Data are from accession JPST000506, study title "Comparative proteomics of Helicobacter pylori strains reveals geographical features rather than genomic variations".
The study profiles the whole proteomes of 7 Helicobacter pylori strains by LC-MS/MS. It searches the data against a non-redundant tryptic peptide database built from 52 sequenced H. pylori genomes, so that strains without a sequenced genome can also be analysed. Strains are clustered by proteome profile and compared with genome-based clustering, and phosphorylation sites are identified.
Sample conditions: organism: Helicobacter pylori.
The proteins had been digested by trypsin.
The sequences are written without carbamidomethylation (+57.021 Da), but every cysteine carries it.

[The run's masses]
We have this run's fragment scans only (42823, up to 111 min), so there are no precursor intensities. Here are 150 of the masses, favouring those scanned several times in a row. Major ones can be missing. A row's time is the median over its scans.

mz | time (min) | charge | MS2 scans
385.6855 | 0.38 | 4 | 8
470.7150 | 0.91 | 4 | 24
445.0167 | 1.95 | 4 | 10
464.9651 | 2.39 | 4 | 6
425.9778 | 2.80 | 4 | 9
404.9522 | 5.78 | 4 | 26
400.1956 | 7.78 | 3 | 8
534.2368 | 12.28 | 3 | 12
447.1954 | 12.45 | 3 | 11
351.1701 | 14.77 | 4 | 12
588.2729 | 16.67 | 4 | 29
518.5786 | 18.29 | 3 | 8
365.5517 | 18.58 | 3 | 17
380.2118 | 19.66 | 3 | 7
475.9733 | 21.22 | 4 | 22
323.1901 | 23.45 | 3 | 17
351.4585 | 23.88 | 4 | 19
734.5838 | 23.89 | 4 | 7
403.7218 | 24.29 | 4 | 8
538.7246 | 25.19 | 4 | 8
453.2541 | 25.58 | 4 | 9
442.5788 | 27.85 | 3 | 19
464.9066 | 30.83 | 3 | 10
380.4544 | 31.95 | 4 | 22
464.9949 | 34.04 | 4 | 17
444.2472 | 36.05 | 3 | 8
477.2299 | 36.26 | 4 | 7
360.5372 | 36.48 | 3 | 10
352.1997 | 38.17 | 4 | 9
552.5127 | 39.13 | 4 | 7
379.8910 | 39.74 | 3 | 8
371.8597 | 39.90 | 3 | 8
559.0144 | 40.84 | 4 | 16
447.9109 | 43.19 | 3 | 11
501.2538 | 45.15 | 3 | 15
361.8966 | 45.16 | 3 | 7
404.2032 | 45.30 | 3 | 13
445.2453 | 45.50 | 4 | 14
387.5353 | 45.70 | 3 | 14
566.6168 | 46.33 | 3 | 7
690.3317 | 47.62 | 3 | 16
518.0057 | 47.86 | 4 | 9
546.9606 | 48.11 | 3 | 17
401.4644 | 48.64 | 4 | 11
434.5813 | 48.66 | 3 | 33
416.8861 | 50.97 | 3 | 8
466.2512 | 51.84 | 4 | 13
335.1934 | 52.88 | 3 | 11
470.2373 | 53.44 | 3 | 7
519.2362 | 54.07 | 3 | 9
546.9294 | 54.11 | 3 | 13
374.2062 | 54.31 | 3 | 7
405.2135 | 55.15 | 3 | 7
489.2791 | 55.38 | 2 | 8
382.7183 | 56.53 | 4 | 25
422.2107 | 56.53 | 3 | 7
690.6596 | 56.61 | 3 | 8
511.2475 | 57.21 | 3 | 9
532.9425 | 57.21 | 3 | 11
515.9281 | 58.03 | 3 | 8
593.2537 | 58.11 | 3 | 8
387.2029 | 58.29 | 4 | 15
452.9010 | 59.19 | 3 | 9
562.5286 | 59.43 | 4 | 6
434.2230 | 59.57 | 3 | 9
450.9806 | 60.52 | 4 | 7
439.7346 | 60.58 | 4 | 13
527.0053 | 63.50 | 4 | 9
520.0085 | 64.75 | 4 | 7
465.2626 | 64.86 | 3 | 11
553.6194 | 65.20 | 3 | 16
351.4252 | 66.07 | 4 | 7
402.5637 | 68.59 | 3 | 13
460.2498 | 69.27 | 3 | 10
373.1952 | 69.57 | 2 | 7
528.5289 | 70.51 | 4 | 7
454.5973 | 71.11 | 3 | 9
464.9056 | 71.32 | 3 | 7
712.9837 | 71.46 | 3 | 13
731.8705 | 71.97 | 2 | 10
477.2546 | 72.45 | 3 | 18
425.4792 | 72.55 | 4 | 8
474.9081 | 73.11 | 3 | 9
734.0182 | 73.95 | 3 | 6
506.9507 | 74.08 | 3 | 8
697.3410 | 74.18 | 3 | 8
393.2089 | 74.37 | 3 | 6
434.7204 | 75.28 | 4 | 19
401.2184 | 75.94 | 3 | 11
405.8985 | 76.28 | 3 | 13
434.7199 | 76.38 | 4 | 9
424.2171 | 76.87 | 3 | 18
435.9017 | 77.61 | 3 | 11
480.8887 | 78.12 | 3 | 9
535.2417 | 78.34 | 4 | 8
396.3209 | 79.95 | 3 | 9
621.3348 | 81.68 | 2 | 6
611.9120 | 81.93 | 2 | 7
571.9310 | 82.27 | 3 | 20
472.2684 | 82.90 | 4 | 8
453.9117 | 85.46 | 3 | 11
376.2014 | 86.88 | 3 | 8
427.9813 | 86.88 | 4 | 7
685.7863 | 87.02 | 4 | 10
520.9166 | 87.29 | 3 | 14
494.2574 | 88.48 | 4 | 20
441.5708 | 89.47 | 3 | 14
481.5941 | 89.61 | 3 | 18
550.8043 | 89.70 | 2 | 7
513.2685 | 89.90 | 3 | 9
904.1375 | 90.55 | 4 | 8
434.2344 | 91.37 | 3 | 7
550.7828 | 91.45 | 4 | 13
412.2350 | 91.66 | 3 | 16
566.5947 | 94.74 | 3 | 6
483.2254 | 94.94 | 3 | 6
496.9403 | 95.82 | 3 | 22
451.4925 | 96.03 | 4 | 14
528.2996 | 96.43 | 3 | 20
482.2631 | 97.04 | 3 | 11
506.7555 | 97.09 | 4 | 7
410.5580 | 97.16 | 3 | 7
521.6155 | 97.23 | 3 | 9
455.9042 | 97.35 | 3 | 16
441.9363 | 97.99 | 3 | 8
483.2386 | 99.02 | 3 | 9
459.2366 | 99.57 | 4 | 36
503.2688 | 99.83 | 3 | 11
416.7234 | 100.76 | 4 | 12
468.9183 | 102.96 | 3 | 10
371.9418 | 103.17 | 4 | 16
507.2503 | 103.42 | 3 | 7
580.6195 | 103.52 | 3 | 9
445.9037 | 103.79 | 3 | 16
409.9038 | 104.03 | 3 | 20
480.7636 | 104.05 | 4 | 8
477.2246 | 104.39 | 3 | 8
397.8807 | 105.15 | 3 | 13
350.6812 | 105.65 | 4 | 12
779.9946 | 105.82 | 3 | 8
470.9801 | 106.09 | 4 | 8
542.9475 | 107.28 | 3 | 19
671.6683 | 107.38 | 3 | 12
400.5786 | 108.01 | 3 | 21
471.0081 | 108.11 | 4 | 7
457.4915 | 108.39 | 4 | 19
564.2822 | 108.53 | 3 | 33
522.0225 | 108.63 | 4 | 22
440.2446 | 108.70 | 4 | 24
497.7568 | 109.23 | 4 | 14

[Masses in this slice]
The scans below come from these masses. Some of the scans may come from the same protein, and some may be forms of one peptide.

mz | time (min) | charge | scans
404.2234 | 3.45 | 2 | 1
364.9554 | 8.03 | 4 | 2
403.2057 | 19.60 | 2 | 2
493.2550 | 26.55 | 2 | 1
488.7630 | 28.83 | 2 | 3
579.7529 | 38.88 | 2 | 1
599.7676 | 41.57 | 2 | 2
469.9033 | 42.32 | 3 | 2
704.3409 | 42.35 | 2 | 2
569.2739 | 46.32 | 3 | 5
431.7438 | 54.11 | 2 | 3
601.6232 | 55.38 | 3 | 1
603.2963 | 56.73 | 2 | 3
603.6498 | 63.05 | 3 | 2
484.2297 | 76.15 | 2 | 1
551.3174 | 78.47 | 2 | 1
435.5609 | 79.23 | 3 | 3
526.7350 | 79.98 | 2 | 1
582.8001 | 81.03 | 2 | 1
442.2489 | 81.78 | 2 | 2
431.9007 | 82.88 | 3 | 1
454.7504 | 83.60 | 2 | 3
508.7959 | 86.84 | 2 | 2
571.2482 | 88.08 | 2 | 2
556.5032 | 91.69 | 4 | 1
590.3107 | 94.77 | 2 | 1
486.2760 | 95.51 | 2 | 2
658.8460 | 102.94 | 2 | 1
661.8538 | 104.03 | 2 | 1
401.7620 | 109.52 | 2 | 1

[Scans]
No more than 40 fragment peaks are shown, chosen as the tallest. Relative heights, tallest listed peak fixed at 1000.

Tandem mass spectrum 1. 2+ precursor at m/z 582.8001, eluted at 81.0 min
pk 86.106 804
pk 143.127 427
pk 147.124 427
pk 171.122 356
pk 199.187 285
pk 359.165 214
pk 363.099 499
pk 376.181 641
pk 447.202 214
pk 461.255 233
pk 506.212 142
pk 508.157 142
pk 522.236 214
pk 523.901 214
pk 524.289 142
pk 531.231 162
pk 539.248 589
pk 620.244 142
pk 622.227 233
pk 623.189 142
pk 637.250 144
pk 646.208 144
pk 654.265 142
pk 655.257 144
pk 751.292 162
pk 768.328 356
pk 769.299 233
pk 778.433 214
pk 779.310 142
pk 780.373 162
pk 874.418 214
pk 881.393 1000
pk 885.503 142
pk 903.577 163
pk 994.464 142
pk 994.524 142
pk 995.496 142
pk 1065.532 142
Proposed peptide: VAILNDYNDK
Conf.: 99%
Source protein: Uncharacterized protein (HPATCC43504_00707, A0A2R4LEK5)
Peaks accounted for:
ion	m/z
y3	376.181
y4	539.248
y5	654.265
y6	768.328
y7	881.393
y9	1065.532
y5-NH3	637.250
y6-NH3	751.292

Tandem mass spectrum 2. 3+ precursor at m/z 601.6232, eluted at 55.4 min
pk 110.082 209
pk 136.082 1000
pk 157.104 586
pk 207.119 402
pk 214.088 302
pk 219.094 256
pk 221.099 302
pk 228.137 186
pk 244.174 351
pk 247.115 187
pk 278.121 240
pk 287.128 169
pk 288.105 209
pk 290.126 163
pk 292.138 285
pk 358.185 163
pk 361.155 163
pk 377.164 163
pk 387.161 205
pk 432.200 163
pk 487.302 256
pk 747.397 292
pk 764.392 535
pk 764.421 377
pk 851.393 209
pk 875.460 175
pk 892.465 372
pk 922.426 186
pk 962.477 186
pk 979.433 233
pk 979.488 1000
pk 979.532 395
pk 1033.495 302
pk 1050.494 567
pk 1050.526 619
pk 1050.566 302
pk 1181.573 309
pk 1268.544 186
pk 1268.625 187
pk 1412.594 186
Proposed peptide: VGAYGSSMASQYNSRPK
Conf.: 99%
Source protein: Diaminopimelate decarboxylase (lysA, B4XMC6)
Peaks accounted for:
ion	m/z
y4	487.302
y6	764.392
y7	892.465
y8	979.488
y9	1050.526
y10	1181.573
y11	1268.625
b3	228.137
y8-NH3	962.477
y9-NH3	1033.495
int NSR	358.185

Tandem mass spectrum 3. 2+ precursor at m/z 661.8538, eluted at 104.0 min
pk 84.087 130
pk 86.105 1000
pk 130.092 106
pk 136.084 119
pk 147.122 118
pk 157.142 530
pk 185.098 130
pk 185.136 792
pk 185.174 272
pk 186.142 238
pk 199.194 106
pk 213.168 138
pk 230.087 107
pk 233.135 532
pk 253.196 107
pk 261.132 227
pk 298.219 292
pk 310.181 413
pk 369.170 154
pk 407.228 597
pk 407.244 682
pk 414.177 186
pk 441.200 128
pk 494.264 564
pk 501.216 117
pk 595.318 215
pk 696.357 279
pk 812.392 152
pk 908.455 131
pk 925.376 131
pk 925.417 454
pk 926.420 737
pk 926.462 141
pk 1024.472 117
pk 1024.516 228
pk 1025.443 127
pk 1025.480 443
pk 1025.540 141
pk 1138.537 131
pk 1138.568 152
Proposed peptide: ALLVN[+0.9840]DTTSPYK
Conf.: 95%
Source protein: Fucosyltransferase (RGC53_05405, A0AAW8XIP6)
Peaks accounted for:
ion	m/z
y2	310.181
y3	407.228
y4	494.264
y5	595.318
y6	696.357
y8	926.420
y9	1025.480
y10	1138.568
b3	298.219
b8-NH3	812.392

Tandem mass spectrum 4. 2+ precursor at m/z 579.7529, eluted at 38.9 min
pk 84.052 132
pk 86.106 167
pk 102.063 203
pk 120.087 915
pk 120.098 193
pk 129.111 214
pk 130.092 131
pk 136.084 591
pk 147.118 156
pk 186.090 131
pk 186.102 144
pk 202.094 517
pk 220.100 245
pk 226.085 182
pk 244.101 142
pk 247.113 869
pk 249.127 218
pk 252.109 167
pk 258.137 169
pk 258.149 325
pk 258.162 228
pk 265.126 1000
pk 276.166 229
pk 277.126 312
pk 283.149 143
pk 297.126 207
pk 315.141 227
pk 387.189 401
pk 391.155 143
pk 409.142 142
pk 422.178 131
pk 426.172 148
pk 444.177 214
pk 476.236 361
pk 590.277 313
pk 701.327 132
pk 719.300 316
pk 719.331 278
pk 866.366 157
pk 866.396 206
Proposed peptide: EYFENAEEK
Conf.: 99%
Source protein: Ribonucleoside-diphosphate reductase subunit alpha (nrdA, Q9ZLF9)
Peaks accounted for:
ion	m/z
y4	476.236
y5	590.277
y6	719.331
y7	866.396
y2-H2O	258.149
y3-H2O	387.189
b3-H2O	422.178

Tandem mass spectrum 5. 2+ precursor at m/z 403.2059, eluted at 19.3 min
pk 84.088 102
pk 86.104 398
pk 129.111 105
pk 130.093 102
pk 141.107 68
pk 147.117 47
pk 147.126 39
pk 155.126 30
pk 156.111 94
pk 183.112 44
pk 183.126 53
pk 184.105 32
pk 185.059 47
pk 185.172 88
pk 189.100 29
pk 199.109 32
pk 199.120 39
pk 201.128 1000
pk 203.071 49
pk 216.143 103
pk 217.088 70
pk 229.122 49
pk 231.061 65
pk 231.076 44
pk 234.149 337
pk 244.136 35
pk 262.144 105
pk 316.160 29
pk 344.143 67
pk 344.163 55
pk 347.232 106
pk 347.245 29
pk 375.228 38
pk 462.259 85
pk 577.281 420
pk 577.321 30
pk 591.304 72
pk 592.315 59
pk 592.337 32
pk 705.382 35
Proposed peptide: DIDDLSK
Conf.: 95%
Source protein: Inorganic pyrophosphatase (ppa, P56153)
Peaks accounted for:
ion	m/z
y1	147.117
y2	234.149
y3	347.232
y4	462.259
y5	577.281
b2	229.122
b3	344.143
a2	201.128

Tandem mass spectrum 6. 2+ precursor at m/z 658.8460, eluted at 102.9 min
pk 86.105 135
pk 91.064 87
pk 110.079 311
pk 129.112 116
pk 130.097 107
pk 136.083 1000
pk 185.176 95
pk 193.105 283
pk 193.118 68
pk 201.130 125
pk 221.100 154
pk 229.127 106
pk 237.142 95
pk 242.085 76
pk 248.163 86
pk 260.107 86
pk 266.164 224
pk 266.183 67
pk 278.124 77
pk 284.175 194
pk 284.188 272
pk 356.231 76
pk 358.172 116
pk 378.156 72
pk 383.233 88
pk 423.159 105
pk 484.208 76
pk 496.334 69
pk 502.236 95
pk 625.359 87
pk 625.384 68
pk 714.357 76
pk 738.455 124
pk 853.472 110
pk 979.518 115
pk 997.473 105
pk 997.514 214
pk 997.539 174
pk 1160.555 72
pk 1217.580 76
Proposed peptide: VGYGSDIELVHK
Conf.: 99%
Source protein: Jhp915 (A7YMC3)
Peaks accounted for:
ion	m/z
y2	284.175
y3	383.233
y5	625.359
y6	738.455
y7	853.472
y9	997.539
y9-H2O	979.518

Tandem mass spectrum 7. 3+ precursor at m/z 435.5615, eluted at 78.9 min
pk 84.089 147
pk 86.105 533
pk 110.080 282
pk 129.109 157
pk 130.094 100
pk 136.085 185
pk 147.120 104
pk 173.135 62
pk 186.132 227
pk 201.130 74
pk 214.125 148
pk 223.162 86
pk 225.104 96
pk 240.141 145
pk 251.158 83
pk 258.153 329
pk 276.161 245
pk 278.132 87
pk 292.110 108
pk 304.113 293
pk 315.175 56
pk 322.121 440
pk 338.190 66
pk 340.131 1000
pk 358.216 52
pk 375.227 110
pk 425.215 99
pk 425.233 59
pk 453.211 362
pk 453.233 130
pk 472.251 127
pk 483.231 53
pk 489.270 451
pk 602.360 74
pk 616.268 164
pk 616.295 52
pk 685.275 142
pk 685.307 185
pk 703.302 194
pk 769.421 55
Proposed peptide: DSHIYSINVEK
Conf.: 99%
Source protein: Large ribosomal subunit protein uL15 (rplO, P56040)
Peaks accounted for:
ion	m/z
y2	276.161
y3	375.227
y4	489.270
y5	602.360
b3	340.131
b4	453.211
b5	616.268
b6	703.302
y4-NH3	472.251
b3-H2O	322.121
b6-H2O	685.307
a4	425.215

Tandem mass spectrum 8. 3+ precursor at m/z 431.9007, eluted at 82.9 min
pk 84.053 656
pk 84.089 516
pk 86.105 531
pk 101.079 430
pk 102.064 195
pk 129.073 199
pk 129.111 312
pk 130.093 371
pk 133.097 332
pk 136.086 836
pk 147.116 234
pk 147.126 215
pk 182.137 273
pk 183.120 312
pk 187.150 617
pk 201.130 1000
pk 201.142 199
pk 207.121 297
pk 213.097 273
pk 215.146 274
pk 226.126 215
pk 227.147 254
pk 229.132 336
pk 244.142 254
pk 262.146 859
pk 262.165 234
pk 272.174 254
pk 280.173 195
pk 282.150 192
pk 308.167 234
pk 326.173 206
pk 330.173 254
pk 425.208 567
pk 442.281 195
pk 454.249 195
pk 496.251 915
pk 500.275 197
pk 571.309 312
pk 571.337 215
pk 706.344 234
Proposed peptide: VETLGAQVAYDK
Conf.: 90%
Source protein: Lipase (B0X69_02455, A0A4Y4X1Q0)
Peaks accounted for:
ion	m/z
y3	425.208
b5	500.275
b6	571.309
y6-NH3	706.344

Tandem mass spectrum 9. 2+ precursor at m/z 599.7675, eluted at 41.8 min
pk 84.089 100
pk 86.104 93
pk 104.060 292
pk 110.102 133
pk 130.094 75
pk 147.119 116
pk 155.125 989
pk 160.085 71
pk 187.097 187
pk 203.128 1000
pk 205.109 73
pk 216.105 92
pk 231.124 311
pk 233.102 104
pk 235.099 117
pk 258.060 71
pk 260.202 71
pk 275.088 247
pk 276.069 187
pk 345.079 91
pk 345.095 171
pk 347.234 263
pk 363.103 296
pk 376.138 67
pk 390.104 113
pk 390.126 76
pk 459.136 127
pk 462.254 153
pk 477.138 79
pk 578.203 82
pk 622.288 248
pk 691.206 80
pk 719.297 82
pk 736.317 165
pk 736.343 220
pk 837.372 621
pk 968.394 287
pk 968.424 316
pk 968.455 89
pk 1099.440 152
Proposed peptide: VMMTNCDSIK
Conf.: 99%
Source protein: Transglycosylase SLT domain-containing protein (HGK51_04745, A0ABD7CCM2)
Peaks accounted for:
ion	m/z
y3	347.234
y4	462.254
y5	622.288
y6	736.317
y7	837.372
y8	968.424
y9	1099.440
y6-NH3	719.297
int NCD	390.104
int NCDS	477.138

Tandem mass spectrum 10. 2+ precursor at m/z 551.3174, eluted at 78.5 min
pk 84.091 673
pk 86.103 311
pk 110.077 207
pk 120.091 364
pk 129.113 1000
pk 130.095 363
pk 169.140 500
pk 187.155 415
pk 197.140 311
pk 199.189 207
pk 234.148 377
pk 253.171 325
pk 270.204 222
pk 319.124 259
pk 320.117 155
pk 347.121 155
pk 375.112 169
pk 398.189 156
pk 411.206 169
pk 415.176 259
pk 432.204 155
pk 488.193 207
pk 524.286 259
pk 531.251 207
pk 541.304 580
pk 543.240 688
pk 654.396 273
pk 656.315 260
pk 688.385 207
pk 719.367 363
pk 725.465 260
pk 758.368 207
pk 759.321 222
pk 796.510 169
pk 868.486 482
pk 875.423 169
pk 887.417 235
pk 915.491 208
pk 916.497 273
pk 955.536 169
Proposed peptide: IRVGDIVDSK
Conf.: 90%
Source protein: Outer membrane protein assembly factor BamA (bamA, O25369)
Peaks accounted for:
ion	m/z
y2	234.148
b5	541.304
b6	654.396
b8	868.486
b9	955.536
b2-NH3	253.171
b5-NH3	524.286
immonium R	129.113

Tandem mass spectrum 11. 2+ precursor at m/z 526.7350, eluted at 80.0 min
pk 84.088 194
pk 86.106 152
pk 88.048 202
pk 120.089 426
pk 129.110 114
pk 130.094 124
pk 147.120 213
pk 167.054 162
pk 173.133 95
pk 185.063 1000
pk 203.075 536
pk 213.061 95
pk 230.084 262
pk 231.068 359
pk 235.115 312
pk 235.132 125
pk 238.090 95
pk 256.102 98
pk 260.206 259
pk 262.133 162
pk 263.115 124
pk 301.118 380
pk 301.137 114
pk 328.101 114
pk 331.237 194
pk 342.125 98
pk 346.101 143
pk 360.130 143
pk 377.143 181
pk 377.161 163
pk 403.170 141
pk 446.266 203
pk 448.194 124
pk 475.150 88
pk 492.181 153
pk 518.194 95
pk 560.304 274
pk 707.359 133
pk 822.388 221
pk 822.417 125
Proposed peptide: DDDFNDALK
Conf.: 90%
Source protein: a variant or close relative of Threonine synthase (thrC, O24924)
Peaks accounted for:
ion	m/z
y3	331.237
y4	446.266
y5	560.304
y6	707.359
y7	822.388
b4-H2O	475.150

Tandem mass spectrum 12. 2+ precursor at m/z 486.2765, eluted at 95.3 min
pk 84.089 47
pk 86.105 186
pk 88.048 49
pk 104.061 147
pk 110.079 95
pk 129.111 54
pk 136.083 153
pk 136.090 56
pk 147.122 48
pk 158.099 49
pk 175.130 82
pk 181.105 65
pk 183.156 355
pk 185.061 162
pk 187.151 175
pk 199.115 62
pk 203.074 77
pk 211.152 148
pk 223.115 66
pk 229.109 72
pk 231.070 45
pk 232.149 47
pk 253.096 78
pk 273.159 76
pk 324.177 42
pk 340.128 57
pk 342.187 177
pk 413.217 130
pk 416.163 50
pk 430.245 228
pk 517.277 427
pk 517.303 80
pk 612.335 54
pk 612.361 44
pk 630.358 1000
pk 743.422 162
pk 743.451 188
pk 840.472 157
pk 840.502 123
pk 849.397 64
Proposed peptide: MPILSPTGR
Conf.: 99%
Source protein: Lipase (B0X69_02455, A0A4Y4X1Q0)
Peaks accounted for:
ion	m/z
y4	430.245
y5	517.277
y6	630.358
y7	743.451
y8	840.502
b3	342.187
y4-NH3	413.217
b3-H2O	324.177

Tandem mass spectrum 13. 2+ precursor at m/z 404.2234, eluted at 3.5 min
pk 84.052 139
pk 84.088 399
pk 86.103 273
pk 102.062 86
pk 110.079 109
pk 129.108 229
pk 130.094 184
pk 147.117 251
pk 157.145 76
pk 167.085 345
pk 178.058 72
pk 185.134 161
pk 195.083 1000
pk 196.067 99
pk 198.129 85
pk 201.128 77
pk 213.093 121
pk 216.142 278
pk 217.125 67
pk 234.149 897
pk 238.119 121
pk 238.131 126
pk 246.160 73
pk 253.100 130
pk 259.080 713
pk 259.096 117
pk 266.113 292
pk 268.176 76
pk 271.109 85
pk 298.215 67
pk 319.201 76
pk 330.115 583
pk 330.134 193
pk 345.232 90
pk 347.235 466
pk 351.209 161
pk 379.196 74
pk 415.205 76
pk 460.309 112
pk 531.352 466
Proposed peptide: EM[+15.9949]ALLSK
Conf.: 75%
Source protein: Ribonucleoside-diphosphate reductase subunit alpha (nrdA, Q9ZLF9), if the peptide is right
Peaks accounted for:
ion	m/z
y2	234.149
y3	347.235
y4	460.309
y5	531.352
b3-H2O	330.115
int ALL	298.215

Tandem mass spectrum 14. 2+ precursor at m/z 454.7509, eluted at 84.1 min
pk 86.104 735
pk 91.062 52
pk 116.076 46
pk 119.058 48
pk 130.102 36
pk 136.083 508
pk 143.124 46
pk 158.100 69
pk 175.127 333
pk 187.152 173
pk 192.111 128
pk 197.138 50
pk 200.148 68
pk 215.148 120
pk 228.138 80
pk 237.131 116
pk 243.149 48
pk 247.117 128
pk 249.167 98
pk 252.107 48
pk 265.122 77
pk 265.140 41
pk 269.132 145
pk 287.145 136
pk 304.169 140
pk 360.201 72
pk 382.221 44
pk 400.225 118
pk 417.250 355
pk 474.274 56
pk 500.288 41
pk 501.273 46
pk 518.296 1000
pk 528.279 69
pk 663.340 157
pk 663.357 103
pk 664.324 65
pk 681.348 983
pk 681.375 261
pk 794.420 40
Proposed peptide: GGLYTLER
Conf.: 90%
Source protein: Threonine synthase (thrC, O24924)
Peaks accounted for:
ion	m/z
y3	417.250
y4	518.296
y5	681.348
b3	228.138
y3-NH3	400.225
y4-H2O	500.288
y4-NH3	501.273
y5-H2O	663.340
y5-NH3	664.324

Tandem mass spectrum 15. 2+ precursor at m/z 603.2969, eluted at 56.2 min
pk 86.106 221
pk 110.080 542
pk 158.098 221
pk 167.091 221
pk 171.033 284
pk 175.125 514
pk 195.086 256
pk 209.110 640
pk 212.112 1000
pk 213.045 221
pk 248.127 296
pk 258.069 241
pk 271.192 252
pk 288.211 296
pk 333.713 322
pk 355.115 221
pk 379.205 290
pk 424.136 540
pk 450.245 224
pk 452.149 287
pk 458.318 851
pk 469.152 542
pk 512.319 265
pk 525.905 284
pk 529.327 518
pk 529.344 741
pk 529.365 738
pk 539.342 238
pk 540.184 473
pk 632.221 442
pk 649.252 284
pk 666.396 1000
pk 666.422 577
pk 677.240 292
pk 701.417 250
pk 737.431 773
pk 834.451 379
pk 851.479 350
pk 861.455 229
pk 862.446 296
Proposed peptide: CN[-17.0265]PNAHAGIIR
Conf.: 25%
Other contenders: CNPN[-17.0265]AHAGIIR (10%)
Positional isomers that this scan does not fully resolve.
Source protein: Ribonucleoside-diphosphate reductase subunit alpha (nrdA, Q9ZLF9), if the peptide is right
Peaks accounted for (best match):
ion	m/z
y5	529.344
y6	666.396
y7	737.431
y8	851.479
b4	469.152
b5	540.184
b6	677.240
y5-NH3	512.319
y8-NH3	834.451
int HAGI	379.205

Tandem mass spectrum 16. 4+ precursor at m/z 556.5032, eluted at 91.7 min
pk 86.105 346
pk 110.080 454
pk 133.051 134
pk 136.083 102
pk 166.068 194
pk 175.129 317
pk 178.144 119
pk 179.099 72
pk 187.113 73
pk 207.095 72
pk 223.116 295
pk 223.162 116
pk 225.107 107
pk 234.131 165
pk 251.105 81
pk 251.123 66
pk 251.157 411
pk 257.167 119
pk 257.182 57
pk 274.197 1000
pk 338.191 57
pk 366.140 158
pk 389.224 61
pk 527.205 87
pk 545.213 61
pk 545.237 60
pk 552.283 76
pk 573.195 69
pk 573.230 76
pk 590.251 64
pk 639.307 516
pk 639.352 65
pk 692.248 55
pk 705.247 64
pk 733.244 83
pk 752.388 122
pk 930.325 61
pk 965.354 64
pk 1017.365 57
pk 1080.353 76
Proposed peptide: IHSTCSHCSAGCLISYDVR
Conf.: 60%
Source protein: NADH dehydrogenase (B0X69_08510, A0A4Y4WQZ7), if the peptide is right
Peaks accounted for:
ion	m/z
y4	552.283
y5	639.307
y6	752.388
b8-H2O	965.354

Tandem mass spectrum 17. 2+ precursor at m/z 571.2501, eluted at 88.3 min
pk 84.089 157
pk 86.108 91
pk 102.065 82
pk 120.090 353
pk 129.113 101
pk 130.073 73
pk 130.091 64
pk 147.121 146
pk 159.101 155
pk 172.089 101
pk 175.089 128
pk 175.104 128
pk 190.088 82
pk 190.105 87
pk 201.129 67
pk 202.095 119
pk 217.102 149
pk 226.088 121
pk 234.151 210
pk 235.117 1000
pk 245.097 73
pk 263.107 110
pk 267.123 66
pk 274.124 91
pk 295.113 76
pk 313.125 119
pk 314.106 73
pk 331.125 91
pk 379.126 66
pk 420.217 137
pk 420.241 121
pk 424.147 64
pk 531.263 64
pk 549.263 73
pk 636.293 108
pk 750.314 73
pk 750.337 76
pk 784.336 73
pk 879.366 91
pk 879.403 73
Proposed peptide: DFENSEWSK
Conf.: 90%
Source protein: Ribonucleoside-diphosphate reductase subunit alpha (nrdA, Q9ZLF9)
Peaks accounted for:
ion	m/z
y3	420.217
y4	549.263
y5	636.293
y6	750.337
y7	879.366

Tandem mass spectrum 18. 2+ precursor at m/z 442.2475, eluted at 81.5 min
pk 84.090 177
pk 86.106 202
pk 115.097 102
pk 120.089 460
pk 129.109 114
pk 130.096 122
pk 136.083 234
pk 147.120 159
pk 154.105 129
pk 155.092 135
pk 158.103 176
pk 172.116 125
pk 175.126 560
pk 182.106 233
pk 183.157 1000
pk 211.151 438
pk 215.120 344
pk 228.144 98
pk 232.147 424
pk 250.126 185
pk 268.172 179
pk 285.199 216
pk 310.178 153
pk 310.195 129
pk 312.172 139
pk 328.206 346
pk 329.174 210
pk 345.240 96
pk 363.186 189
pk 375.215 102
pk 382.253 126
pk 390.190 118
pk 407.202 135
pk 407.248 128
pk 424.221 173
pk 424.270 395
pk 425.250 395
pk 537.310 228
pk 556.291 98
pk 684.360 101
Proposed peptide: QAFLNYK
Conf.: 90%
Source protein: Diaminopimelate decarboxylase (lysA, B4XMC6)
Peaks accounted for:
ion	m/z
y2	310.178
y3	424.221
y4	537.310
y5	684.360
b5-H2O	556.291

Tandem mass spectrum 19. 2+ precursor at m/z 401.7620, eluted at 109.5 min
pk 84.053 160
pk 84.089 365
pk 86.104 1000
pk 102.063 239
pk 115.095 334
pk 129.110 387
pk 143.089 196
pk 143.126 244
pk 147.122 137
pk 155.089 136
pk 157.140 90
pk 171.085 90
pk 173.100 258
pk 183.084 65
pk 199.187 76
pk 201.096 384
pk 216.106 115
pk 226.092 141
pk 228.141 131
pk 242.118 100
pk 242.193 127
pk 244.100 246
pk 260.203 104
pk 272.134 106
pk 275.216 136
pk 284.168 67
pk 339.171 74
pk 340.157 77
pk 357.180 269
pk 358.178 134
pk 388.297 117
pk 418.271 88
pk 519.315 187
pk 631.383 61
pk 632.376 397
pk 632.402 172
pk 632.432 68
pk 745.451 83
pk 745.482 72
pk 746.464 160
Proposed peptide: GLLTSALK
Conf.: 90%
Source protein: a variant or close relative of Threonine synthase (thrC, O24924)
Peaks accounted for:
ion	m/z
y4	418.271
y5	519.315
y6	632.402
y7	745.482

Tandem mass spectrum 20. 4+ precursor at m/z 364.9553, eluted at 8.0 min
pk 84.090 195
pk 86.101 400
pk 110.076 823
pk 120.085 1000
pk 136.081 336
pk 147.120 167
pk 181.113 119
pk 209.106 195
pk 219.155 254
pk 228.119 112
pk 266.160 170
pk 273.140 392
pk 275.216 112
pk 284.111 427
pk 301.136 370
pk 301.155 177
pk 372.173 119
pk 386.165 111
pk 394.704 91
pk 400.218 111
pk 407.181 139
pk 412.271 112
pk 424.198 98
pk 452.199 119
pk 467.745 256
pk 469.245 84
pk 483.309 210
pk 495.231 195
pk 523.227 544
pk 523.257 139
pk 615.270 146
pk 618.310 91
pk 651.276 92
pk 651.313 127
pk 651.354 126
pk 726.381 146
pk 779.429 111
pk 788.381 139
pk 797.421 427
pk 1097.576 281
Proposed peptide: LFVYHAENAHKK
Conf.: 90%
Source protein: Protoporphyrinogen IX oxidase (HP_1484, O26018) (or a close relative)
Peaks accounted for:
ion	m/z
y3	412.271
y4	483.309
y6	726.381
y7	797.421
y8²⁺	467.745
b9²⁺	523.257
y7-H2O	779.429

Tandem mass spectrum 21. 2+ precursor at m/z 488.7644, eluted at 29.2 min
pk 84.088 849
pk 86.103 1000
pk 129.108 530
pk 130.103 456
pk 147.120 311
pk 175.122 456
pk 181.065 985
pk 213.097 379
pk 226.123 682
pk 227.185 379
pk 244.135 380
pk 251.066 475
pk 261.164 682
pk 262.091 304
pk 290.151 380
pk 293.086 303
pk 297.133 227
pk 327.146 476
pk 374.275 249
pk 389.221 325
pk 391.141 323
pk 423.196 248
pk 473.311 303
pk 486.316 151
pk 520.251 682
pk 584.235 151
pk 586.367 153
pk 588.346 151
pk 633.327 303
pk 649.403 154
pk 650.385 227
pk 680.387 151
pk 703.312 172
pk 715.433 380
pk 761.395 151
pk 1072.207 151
Proposed peptide: KSGALMVDR
Conf.: 90%
Source protein: a variant or close relative of Inorganic pyrophosphatase (ppa, P56153)
Peaks accounted for:
ion	m/z
y1	175.122
y2	290.151
y3	389.221
y4	520.251
y5	633.327
y7	761.395

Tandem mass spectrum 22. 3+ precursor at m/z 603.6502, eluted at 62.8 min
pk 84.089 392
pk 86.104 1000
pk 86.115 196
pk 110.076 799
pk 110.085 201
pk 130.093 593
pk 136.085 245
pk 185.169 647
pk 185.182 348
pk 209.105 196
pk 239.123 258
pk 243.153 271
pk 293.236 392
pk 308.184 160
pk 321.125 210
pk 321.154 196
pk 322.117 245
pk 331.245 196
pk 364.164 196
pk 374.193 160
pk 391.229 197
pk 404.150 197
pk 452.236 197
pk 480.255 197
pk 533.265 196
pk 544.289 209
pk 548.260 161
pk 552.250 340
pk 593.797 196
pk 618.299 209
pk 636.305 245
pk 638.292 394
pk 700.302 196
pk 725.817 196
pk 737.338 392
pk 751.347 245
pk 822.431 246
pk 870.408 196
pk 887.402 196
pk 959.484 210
Proposed peptide: VLSNHEGLHAQEYAIK
Conf.: 60%
Source protein: Lipase (B0X69_02455, A0A4Y4X1Q0), if the peptide is right
Peaks accounted for:
ion	m/z
y7	822.431
y8	959.484
y8²⁺	480.255
b11²⁺	593.797

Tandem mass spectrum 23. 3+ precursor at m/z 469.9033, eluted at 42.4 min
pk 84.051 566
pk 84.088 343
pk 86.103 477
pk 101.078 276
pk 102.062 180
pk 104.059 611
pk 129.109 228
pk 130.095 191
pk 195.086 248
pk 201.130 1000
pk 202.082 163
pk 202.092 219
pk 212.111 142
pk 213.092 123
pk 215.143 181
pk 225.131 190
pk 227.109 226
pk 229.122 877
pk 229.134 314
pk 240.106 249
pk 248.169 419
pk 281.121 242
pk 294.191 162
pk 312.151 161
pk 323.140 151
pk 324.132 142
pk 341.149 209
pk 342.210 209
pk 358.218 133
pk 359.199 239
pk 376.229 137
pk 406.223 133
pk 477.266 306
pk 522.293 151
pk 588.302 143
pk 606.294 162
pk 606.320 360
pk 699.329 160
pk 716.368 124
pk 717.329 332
Proposed peptide: VELSNMQETQTK
Conf.: 90%
Source protein: Phosphoenolpyruvate synthase (ppsA, P56070)
Peaks accounted for:
ion	m/z
y4	477.266
y5	606.320
b2	229.122
y3-NH3	359.199
y5-H2O	588.302
y6-H2O	716.368
y6-NH3	717.329

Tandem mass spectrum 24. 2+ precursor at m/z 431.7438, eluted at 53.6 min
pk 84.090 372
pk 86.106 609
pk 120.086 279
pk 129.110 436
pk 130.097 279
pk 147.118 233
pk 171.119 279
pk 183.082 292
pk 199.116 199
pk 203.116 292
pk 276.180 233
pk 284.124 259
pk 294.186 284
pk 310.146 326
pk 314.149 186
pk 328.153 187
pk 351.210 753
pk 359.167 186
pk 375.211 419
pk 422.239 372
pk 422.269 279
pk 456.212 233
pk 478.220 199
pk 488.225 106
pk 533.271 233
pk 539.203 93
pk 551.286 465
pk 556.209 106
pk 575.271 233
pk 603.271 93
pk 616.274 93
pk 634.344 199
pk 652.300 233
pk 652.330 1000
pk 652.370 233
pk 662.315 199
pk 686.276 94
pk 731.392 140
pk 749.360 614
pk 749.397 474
Proposed peptide: LPTEAGFK
Conf.: 99%
Source protein: NADH dehydrogenase (B0X69_08510, A0A4Y4WQZ7)
Peaks accounted for:
ion	m/z
y2	294.186
y3	351.210
y4	422.239
y5	551.286
y6	652.330
y7	749.397
y5-H2O	533.271
int PTE	328.153
int PTEAG	456.212

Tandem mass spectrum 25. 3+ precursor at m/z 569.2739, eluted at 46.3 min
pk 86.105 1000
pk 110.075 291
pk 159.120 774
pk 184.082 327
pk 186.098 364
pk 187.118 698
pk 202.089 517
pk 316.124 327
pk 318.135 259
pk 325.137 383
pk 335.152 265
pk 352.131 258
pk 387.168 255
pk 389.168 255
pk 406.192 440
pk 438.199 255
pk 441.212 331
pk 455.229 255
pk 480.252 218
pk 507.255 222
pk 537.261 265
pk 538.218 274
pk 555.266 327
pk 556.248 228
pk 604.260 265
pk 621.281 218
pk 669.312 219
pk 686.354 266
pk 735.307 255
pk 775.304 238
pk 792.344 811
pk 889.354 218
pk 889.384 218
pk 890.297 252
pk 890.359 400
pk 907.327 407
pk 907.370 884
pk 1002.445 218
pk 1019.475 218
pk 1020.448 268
Proposed peptide: SVANSNIIN[+0.9840]GNNTACR
Conf.: 90%
Source protein: Jhp915 (A7YMC3)
Peaks accounted for:
ion	m/z
y2	335.152
y3	406.192
y5	621.281
y6	735.307
y7	792.344
y8	907.370
y9	1020.448
b7	686.354
y3-NH3	389.168
y5-NH3	604.260
y7-NH3	775.304
y8-H2O	889.354
y8-NH3	890.359
y9-H2O	1002.445
b5-H2O	441.212
b7-NH3	669.312
int NSN	316.124

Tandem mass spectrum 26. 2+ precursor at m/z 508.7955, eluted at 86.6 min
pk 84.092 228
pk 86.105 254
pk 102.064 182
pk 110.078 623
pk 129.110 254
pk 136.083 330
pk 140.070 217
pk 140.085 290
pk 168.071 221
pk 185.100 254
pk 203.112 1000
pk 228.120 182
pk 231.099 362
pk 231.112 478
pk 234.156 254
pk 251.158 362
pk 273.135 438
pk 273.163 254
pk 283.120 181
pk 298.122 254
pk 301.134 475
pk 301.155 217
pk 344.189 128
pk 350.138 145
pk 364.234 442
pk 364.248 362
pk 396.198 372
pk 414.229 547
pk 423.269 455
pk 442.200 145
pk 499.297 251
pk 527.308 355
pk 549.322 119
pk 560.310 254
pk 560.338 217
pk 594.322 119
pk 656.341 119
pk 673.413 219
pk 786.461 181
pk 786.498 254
Proposed peptide: TELIHYIK
Conf.: 90%
Source protein: Phosphoenolpyruvate synthase (ppsA, P56070)
Peaks accounted for:
ion	m/z
y4	560.310
y5	673.413
y6	786.498
b2	231.099
b5	594.322

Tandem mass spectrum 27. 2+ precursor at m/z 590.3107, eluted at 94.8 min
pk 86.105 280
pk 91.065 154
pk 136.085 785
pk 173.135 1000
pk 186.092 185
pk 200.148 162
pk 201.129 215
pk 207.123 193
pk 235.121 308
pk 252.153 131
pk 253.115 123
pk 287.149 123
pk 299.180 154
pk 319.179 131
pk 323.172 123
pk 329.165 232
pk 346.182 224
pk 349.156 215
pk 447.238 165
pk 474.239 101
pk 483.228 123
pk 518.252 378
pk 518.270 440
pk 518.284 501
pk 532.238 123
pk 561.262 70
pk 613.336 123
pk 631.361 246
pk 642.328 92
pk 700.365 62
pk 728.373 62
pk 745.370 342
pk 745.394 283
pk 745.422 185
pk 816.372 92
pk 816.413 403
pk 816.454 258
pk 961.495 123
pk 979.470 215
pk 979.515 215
Proposed peptide: SLYANIATGGGR
Conf.: 99%
Source protein: Outer membrane protein assembly factor BamA (bamA, O25369)
Peaks accounted for:
ion	m/z
y4	346.182
y5	447.238
y6	518.270
y7	631.361
y8	745.394
y9	816.454
y10	979.515
y4-NH3	329.165
y7-H2O	613.336
y8-NH3	728.373
y10-H2O	961.495
b5-NH3	532.238
b8-H2O	816.413
int YAN	349.156

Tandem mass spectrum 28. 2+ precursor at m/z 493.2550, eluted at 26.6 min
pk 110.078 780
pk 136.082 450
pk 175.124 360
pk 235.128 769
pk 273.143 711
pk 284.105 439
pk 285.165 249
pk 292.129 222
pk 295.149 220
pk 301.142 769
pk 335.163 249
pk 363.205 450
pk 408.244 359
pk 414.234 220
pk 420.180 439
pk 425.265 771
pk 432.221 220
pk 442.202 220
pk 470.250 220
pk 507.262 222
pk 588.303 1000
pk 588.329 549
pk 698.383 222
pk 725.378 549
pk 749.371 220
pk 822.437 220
Proposed peptide: YPHYHLR
Conf.: 98%
Source protein: Flagellar assembly factor FliW 2 (fliW2, Q9ZJL5)
Peaks accounted for:
ion	m/z
y3	425.265
y4	588.329
y5	725.378
y6	822.437

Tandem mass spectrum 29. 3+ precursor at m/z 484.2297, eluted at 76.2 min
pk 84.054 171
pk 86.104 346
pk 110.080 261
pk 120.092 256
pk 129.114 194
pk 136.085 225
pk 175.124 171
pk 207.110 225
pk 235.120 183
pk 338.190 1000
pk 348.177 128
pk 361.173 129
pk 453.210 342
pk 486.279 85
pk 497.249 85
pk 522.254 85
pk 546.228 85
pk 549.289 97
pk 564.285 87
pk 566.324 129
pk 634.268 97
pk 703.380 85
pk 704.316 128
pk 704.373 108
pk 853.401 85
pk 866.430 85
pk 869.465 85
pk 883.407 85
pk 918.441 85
Proposed peptide: no peptide assigned

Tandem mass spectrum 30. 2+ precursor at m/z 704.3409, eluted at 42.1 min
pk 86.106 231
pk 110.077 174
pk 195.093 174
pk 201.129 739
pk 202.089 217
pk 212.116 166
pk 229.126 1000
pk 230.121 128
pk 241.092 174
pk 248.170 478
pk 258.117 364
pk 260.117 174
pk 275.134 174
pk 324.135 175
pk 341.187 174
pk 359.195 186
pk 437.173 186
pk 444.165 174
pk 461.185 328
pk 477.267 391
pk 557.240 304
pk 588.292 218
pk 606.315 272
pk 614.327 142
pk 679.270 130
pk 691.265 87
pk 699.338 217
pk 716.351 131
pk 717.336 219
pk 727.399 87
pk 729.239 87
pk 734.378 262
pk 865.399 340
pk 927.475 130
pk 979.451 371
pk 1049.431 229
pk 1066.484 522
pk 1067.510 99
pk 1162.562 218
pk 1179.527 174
Proposed peptide: VELSNMQETQTK
Conf.: 99%
Source protein: Phosphoenolpyruvate synthase (ppsA, P56070)
Peaks accounted for:
ion	m/z
y4	477.267
y5	606.315
y6	734.378
y7	865.399
y8	979.451
y9	1066.484
y3-NH3	359.195
y5-H2O	588.292
y6-H2O	716.351
y6-NH3	717.336
y10-NH3	1162.562
int SNMQ	461.185

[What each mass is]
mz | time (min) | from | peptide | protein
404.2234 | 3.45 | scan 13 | EM[+15.9949]ALLSK (uncertain) | nrdA, if the peptide is right
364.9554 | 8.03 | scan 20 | LFVYHAENAHKK | HP_1484 (or a close relative)
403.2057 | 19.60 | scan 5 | DIDDLSK | ppa
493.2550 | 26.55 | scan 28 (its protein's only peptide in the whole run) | YPHYHLR | fliW2 (rests on one peptide)
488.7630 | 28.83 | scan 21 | KSGALMVDR | a variant or close relative of ppa
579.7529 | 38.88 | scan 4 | EYFENAEEK | nrdA
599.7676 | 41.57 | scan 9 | VMMTNCDSIK | Transglycosylase SLT domain-containing protein (A0ABD7CCM2)
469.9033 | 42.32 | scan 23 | VELSNMQETQTK | ppsA
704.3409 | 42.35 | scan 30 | VELSNMQETQTK | ppsA
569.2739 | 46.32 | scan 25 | SVANSNIIN[+0.9840]GNNTACR | Jhp915 (A7YMC3)
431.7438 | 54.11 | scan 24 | LPTEAGFK | NADH dehydrogenase (A0A4Y4WQZ7)
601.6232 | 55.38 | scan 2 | VGAYGSSMASQYNSRPK | lysA
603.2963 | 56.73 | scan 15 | CN[-17.0265]PNAHAGIIR (only a guess) | nrdA, if the peptide is right
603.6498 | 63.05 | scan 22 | VLSNHEGLHAQEYAIK (uncertain) | Lipase (A0A4Y4X1Q0), if the peptide is right
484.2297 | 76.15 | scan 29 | unassigned | -
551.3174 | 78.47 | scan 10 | IRVGDIVDSK | bamA
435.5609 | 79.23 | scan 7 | DSHIYSINVEK | rplO
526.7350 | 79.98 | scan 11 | DDDFNDALK | a variant or close relative of thrC
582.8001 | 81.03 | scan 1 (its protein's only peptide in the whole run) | VAILNDYNDK | Uncharacterized protein (A0A2R4LEK5) (rests on one peptide)
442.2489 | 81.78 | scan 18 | QAFLNYK | lysA
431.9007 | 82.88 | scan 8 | VETLGAQVAYDK | Lipase (A0A4Y4X1Q0)
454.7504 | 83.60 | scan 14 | GGLYTLER | thrC
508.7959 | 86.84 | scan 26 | TELIHYIK | ppsA
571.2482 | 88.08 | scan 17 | DFENSEWSK | nrdA
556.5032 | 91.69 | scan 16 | IHSTCSHCSAGCLISYDVR (uncertain) | NADH dehydrogenase (A0A4Y4WQZ7), if the peptide is right
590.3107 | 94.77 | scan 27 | SLYANIATGGGR | bamA
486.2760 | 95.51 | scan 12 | MPILSPTGR | Lipase (A0A4Y4X1Q0)
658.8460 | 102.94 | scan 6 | VGYGSDIELVHK | Jhp915 (A7YMC3)
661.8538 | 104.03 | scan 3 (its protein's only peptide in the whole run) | ALLVN[+0.9840]DTTSPYK | Fucosyltransferase (A0AAW8XIP6) (rests on one peptide)
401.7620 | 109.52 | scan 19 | GLLTSALK | a variant or close relative of thrC

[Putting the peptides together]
- Scans 2 and 18: 2 peptides of Diaminopimelate decarboxylase (lysA, B4XMC6). These scans cover residues 25-31 and 355-371 of its 405 residues.
- Scans 4 and 17: 2 peptides of Ribonucleoside-diphosphate reductase subunit alpha (nrdA, Q9ZLF9). These scans cover residues 101-109 and 602-610 of its 788 residues. Scans 13 and 15 may belong here too.
- Scans 5 and 21: 2 peptides of Inorganic pyrophosphatase (ppa, P56153) or of its close relatives.
- Scans 6 and 25: 2 peptides of Jhp915 (A7YMC3). These scans cover residues 158-173 and 181-192 of its 274 residues.
- Scans 8 and 12: 2 peptides of Lipase (B0X69_02455, A0A4Y4X1Q0). These scans cover residues 259-270 and 385-393 of its 510 residues. Scan 22 may belong here too.
- Scans 10 and 27: 2 peptides of Outer membrane protein assembly factor BamA (bamA, O25369). These scans cover residues 94-103 and 502-513 of its 916 residues.
- Scans 11, 14 and 19: 3 peptides of Threonine synthase (thrC, O24924) or of its close relatives.
- Scans 23, 26 and 30: 2 peptides of Phosphoenolpyruvate synthase (ppsA, P56070). These scans cover residues 150-157 and 483-494 of its 812 residues.